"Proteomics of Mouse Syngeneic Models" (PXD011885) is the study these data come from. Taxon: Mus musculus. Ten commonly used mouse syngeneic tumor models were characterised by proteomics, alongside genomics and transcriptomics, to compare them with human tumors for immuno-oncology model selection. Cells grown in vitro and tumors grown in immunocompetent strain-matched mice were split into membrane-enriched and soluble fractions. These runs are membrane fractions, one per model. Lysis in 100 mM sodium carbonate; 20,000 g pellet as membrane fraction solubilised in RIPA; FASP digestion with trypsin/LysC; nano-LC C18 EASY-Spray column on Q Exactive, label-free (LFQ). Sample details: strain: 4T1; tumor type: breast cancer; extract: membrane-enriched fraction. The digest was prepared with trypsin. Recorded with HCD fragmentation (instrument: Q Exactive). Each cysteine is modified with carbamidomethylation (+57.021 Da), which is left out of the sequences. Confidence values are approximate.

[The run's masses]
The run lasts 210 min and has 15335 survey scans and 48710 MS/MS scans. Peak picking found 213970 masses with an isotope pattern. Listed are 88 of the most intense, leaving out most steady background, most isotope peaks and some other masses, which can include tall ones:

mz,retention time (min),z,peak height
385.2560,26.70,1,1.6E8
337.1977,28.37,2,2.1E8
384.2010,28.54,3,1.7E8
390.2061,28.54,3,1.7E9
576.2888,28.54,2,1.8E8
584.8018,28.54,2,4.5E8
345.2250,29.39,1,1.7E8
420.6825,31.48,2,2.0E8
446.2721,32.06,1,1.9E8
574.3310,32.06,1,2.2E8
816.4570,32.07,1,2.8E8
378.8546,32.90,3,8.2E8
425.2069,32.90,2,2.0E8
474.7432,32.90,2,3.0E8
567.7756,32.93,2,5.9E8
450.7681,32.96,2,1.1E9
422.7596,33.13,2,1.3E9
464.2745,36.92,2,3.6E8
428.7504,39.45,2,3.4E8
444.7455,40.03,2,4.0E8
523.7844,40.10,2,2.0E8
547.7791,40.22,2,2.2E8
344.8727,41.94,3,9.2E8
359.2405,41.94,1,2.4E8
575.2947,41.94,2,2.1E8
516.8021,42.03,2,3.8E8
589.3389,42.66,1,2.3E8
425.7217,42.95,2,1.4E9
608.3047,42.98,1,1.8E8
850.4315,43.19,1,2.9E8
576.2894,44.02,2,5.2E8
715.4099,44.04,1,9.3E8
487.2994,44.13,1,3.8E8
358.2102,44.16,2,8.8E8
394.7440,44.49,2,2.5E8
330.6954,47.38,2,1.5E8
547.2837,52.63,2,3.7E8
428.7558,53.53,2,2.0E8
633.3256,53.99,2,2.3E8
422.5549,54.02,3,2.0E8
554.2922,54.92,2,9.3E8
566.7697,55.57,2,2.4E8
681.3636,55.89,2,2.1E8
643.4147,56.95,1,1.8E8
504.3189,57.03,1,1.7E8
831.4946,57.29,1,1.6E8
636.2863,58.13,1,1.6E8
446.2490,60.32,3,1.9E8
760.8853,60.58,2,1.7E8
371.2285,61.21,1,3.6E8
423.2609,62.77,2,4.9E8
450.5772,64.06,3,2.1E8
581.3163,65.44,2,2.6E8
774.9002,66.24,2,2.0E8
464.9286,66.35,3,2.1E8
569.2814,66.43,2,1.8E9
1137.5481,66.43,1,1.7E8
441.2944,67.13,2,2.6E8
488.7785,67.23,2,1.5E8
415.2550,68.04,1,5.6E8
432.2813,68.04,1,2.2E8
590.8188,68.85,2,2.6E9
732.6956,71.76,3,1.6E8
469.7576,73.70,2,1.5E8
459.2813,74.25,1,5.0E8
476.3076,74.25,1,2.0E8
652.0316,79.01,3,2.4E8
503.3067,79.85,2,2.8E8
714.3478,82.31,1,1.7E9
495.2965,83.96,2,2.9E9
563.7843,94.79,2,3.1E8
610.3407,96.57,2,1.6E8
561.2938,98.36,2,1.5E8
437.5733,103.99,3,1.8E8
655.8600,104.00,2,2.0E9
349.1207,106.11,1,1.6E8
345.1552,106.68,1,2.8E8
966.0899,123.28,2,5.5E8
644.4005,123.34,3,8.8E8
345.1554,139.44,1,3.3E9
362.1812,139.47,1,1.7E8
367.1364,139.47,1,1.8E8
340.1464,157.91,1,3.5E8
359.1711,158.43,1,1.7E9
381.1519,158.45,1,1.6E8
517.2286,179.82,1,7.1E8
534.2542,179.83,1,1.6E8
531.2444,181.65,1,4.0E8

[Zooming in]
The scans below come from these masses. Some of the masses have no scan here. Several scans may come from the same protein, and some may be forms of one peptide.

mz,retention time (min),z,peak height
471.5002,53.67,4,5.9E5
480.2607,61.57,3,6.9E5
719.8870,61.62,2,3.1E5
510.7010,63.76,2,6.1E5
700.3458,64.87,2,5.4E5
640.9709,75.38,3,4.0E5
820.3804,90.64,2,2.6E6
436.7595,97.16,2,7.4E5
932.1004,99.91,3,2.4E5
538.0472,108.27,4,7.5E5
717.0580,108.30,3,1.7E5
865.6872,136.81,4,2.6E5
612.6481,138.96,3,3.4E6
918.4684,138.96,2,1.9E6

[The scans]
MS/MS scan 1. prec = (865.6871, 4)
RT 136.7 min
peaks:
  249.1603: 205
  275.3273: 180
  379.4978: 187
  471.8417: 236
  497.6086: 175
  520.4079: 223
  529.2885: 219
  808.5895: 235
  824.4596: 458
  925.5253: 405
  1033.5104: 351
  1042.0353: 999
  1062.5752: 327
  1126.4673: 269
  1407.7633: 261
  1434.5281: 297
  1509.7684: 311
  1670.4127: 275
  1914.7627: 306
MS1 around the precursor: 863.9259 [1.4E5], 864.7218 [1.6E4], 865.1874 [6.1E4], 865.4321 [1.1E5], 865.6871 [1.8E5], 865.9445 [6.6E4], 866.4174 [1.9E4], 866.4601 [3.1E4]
Peak labels: y7 (824.4596); y8 +T (925.5253); y9 +H (1062.5752); y12 +TMI (1407.7633); y18 2+ (1042.0353); y18-NH3 2+ (1033.5104); a2 (249.1603)
Shortlist:
  LYEFDLINGYFPTVNYTTMIHTPENPVIR selected as M+2, 0.50
  LYEFDLIN(deam)GYFPTVNYTTMIHTPENPVIR selected as M+1, 0.10

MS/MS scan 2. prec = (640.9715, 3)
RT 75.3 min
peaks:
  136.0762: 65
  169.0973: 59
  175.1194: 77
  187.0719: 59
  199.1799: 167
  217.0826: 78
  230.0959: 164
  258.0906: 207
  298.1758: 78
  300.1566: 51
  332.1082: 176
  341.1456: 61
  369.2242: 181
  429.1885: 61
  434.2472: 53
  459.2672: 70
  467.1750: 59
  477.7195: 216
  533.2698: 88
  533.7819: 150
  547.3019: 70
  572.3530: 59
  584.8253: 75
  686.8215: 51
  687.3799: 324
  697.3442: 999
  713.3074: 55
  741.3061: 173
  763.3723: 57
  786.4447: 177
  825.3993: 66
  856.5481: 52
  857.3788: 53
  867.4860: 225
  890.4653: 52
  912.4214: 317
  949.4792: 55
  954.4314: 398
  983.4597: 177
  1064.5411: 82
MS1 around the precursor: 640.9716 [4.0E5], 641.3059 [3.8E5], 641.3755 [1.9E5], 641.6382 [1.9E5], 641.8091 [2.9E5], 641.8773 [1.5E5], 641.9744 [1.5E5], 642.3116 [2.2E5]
Peak labels: y1 +R (175.1194); y3 +PP (369.2242); y6 +PAC (697.3442); y7 +C (857.3788); y7 2+ (429.1885); y8 +P (954.4314); y8 2+ (477.7195); b11 (1064.5411); b10-H2O (949.4792); a2 (199.1799); int(PA) (169.0973); int(PC-CO) (230.0959); int(PC) (258.0906); int(PAGD) (341.1456)
Shortlist:
  LLPAGDGEDVPCPACPPR, 0.90
Probable co-eluting peptide: GELASYDMQLR (2+), giving b2 (187.0719); b3 (300.1566); y4 (547.3019); y6 (825.3993); y7 (912.4214); y8 (983.4597)

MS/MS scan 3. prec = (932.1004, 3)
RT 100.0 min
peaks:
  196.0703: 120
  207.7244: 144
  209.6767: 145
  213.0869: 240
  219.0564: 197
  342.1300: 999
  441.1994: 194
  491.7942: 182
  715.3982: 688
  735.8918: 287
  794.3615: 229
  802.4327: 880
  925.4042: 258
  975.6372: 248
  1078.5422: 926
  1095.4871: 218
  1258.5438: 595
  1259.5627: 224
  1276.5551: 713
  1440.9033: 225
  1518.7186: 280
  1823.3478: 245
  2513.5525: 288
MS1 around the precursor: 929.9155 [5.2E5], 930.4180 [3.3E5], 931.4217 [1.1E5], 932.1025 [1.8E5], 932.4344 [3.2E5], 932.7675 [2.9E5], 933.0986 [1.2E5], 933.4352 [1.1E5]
Peak labels: y7 (715.3982); y8 +S (802.4327); y10 +FE (1078.5422); y14 (1518.7186); b7 (794.3615); b8 +M (925.4042); b11 +STY (1276.5551); b10-H2O (1095.4871); b11-H2O (1258.5438); int(PD) (213.0869); int(PDE) (342.1300); int(PDEV) (441.1994)
Shortlist:
  EGVLHEEMSTYPDEVFESPSEAALK, 0.90

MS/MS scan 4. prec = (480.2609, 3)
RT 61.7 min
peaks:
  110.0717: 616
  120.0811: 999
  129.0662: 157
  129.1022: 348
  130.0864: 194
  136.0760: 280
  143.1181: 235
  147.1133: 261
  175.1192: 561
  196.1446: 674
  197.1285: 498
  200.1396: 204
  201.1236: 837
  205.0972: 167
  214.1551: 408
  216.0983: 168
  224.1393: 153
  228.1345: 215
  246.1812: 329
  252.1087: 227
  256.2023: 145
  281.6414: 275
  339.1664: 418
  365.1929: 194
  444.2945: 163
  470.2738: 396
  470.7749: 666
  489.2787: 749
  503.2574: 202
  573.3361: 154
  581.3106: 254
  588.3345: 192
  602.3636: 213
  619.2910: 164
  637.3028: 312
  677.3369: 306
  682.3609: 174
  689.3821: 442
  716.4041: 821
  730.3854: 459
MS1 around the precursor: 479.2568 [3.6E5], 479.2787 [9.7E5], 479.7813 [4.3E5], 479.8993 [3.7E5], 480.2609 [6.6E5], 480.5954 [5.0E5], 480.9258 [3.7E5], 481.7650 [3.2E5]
Peak labels: y1 +K (147.1133); y2 +V (246.1812); y5 +NID (588.3345); y6 +T (689.3821); b2 +HN (252.1087); b3 +I (365.1929); b6 +NTG (637.3028); y1-H2O (129.1022); y1-NH3 (130.0864); b5-H2O 2+ (281.6414); b6-H2O (619.2910); immonium H (110.0717)
Shortlist:
  HNINTGLTNIDVK, 0.99

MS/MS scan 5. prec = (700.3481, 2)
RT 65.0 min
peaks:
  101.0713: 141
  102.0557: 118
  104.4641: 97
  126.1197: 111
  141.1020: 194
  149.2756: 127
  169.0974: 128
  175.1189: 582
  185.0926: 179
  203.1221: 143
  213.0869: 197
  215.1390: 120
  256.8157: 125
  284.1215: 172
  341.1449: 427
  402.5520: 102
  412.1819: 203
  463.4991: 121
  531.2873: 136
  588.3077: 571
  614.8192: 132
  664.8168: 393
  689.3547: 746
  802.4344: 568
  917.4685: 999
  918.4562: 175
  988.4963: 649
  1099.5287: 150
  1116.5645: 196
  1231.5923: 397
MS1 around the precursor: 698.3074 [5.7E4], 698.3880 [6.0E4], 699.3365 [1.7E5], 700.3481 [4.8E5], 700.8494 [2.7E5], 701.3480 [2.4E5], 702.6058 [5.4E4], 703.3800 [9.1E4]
Peak labels: y1 +R (175.1189); y5 (531.2873); y6 +G (588.3077); y7 +T (689.3547); y8 +L (802.4344); y9 +D (917.4685); y10 +A (988.4963); y11 +Q (1116.5645); y12 +D (1231.5923); y13 2+ +P (664.8168); b2 +AP (169.0974); b3 +D (284.1215); b4 +Q (412.1819); y11-NH3 (1099.5287); a2 (141.1020); int(PD-CO) (185.0926); int(PD) (213.0869); int(LT) (215.1390); int(PDQ) (341.1449); immonium Q (101.0713)
Shortlist:
  APDQADLTGGALDR, 0.99

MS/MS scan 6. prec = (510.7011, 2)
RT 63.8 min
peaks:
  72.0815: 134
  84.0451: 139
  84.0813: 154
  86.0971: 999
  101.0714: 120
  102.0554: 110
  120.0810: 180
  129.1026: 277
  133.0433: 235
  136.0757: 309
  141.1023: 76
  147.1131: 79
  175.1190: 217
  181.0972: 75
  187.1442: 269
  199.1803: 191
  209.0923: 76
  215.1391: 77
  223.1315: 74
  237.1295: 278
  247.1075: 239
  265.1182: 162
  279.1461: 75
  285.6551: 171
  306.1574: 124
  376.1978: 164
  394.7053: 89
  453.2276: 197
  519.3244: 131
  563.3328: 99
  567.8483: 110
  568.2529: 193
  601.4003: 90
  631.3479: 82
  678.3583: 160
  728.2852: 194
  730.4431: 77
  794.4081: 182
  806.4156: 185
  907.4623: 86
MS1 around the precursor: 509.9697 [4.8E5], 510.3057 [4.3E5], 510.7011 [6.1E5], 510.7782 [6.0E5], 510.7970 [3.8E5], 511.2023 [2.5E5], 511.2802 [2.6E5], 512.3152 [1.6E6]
Peak labels: y1 +R (175.1190); y2 +M (306.1574); y3 +F (453.2276); y4 +D (568.2529); y5 +C (728.2852); a1 (102.0554); a2 (265.1182); immonium E-H2O (84.0451); immonium F (120.0810); immonium C(cam) (133.0433); immonium Y (136.0757)
Shortlist:
  EYCDFMR, 0.99
Probable co-eluting peptide: ITQDIFQR (2+), giving b2 (215.1391); y4 (563.3328); y5 (678.3583); y6 (806.4156); y7 (907.4623)

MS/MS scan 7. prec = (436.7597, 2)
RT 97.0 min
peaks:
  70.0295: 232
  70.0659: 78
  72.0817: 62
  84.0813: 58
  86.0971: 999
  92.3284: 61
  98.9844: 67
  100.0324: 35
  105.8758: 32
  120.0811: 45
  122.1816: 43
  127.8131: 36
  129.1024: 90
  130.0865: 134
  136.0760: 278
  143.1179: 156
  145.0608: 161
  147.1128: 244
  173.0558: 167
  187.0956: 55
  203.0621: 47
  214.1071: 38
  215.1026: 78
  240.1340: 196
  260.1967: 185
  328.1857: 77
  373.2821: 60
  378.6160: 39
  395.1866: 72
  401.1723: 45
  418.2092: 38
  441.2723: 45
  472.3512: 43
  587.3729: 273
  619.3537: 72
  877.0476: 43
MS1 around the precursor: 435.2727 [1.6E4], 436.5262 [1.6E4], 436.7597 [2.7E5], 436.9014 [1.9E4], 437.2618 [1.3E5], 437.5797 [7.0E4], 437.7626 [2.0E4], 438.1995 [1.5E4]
Peak labels: y1 +K (147.1128); y2 +L (260.1967); y3 +L (373.2821); y4 +V (472.3512); y5 +D (587.3729); b2 +DV (215.1026); b4 +AD (401.1723); y1-H2O (129.1024); y1-NH3 (130.0865); int(DVL) (328.1857); int(DVLL) (441.2723); immonium V (72.0817); immonium K-NH3 (84.0813); immonium L/I (86.0971)
Shortlist:
  DVADVLLK, 0.99

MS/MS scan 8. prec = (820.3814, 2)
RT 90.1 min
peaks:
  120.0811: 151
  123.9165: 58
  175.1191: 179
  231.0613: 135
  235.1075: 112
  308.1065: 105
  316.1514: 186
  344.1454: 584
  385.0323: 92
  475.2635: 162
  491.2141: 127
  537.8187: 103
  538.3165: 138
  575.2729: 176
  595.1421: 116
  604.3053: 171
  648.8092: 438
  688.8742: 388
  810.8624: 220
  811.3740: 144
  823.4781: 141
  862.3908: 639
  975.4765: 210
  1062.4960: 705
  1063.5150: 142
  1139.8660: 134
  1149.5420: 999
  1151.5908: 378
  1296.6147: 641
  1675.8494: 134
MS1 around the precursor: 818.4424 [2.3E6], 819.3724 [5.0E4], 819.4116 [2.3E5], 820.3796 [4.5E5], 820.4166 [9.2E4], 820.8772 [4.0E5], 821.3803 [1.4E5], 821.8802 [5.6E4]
Peak labels: y1 +R (175.1191); y4 +GKD (475.2635); y5 +E (604.3053); y7 +EE (862.3908); y8 +L (975.4765); y10 +SS (1149.5420); y10 2+ (575.2729); y11 +F (1296.6147); y11 2+ (648.8092); b2 +DD (231.0613); b3 +I (344.1454); b4 +F (491.2141); a3 (316.1514); p-H2O 2+ (811.3740); int(FS) (235.1075); immonium F (120.0811)
Shortlist:
  DDIFSSLEEEGKDR, 0.99

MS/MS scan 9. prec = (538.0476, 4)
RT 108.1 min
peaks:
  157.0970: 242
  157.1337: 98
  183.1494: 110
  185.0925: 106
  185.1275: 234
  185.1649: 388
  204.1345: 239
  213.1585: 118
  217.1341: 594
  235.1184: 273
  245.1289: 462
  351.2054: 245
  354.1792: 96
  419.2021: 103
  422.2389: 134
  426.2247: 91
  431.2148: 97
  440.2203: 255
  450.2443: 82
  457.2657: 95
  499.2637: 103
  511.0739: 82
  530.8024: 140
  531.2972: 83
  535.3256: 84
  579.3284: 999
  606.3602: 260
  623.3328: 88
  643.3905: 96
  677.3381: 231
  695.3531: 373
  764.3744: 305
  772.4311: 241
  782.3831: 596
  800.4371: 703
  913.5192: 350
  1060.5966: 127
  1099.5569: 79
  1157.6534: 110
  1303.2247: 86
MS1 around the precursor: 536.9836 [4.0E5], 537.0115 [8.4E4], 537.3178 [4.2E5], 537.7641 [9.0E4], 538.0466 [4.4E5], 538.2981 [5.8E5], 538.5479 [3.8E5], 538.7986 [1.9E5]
Peak labels: y2 +GK (204.1345); y3 +F (351.2054); y4 +A (422.2389); y5 +I (535.3256); y6 +A (606.3602); y8 +GH (800.4371); y9 +L (913.5192); y9 2+ (457.2657); y10 +F (1060.5966); y10 2+ (530.8024); y11 +P (1157.6534); y11 2+ (579.3284); b2 +SP (185.0925); b4 +PH (419.2021); b6 +IY (695.3531); b7 +S (782.3831); b8 2+ +P (440.2203); b6-H2O (677.3381); b7-H2O (764.3744); b8-H2O 2+ (431.2148); a2 (157.0970); int(AI-CO) (157.1337); int(AI) (185.1275); int(PF-CO) (217.1341); int(PH) (235.1184); int(PF) (245.1289); int(PFLGHA) (623.3328)
Shortlist:
  SPPHIYSPIPFLGHAIAFGK, 0.99

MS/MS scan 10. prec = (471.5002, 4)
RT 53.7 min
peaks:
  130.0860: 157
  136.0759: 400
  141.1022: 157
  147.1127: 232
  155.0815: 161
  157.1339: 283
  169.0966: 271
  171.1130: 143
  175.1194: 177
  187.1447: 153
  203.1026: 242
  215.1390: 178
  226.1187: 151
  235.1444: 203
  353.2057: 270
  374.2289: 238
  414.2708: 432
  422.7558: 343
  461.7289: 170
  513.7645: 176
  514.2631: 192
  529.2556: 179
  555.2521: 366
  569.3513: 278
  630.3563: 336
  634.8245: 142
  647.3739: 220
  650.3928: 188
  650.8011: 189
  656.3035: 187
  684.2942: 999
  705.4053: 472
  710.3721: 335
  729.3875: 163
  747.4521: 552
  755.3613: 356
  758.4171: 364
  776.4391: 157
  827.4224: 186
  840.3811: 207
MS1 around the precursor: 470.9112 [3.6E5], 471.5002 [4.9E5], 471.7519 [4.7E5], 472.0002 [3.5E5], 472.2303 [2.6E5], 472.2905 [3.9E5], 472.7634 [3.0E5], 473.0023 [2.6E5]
Peak labels: y1 +K (147.1127); y4 +PLG (414.2708); y7 +PGH (705.4053); y7 2+ (353.2057); y8 +A (776.4391); b5 (555.2521); b6 +E (684.2942); b8 +VG (840.3811); y1-NH3 (130.0860); a6 (656.3035); int(GPA) (226.1187)
Shortlist:
  ARPDDEVGPAVAPGHPLGK, 0.90

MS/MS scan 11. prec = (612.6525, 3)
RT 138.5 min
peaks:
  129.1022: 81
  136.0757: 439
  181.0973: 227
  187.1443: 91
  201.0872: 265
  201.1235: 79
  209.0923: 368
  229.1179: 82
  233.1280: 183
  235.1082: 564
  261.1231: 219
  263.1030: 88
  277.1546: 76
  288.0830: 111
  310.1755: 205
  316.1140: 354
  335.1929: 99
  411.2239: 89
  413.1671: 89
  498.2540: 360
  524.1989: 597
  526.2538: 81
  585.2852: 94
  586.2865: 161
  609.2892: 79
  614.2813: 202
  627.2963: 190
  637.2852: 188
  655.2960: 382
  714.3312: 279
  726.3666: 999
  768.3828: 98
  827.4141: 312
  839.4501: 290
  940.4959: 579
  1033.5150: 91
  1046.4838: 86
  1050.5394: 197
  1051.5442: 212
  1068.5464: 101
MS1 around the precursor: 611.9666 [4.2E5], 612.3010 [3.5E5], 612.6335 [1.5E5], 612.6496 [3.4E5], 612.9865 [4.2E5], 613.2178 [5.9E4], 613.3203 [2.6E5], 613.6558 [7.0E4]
Peak labels: y2 +YK (310.1755); y3 +T (411.2239); y4 +S (498.2540); y6 +LD (726.3666); y7 +L (839.4501); y8 +T (940.4959); y9 +Q (1068.5464); b6 (655.2960); b7 +L (768.3828); y1-H2O (129.1022); y9-H2O (1050.5394); b2-H2O (209.0923); b5-H2O (524.1989); b6-H2O (637.2852); a6 (627.2963); int(AE) (201.0872); int(DI-CO) (201.1235); int(DI) (229.1179); int(AED) (316.1140); int(PAED) (413.1671); int(PAEDI) (526.2538); immonium Y (136.0757); y9-H2O M+1 (1051.5442)
Shortlist:
  EPAEDILQTLLDSTYK, 0.90

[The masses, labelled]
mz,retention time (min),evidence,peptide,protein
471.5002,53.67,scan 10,ARPDDEVGPAVAPGHPLGK,Flvcr1
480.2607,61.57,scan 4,HNINTGLTNIDVK,Flvcr1
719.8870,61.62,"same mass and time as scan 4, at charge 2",HNINTGLTNIDVK,Flvcr1
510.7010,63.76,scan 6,EYCDFMR,Rhbdf1
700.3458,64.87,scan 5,APDQADLTGGALDR,Rhbdf1
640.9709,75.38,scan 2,LLPAGDGEDVPCPACPPR,Flvcr1
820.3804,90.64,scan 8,DDIFSSLEEEGKDR,Emd
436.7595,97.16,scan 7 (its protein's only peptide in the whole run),DVADVLLK,Pcdh18 (rests on one peptide)
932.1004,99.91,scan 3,EGVLHEEMSTYPDEVFESPSEAALK,Rhbdf1
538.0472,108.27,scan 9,SPPHIYSPIPFLGHAIAFGK,Cyp51a1
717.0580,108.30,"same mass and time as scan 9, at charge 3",SPPHIYSPIPFLGHAIAFGK,Cyp51a1
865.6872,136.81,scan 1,LYEFDLINGYFPTVNYTTMIHTPENPVIR selected as M+2 (only a guess),"Cyp51a1, if the peptide is right"
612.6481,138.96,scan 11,EPAEDILQTLLDSTYK,Cyp51a1
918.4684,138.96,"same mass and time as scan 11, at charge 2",EPAEDILQTLLDSTYK,Cyp51a1

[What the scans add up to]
- Scans 2, 4 and 10: 3 peptides of Choline/ethanolamine transporter FLVCR1 (Flvcr1, B2RXV4). These scans cover residues 2-20, 76-93 and 524-536 of its 560 residues.
- Scans 3, 5 and 6: 3 peptides of Inactive rhomboid protein 1 (Rhbdf1, Q6PIX5). These scans cover residues 266-290, 295-308 and 614-620 of its 856 residues.
- Scans 9 and 11: 2 peptides of Lanosterol 14-alpha demethylase (Cyp51a1, Q8K0C4). These scans cover residues 60-79 and 276-291 of its 503 residues. Scan 1 may belong here too.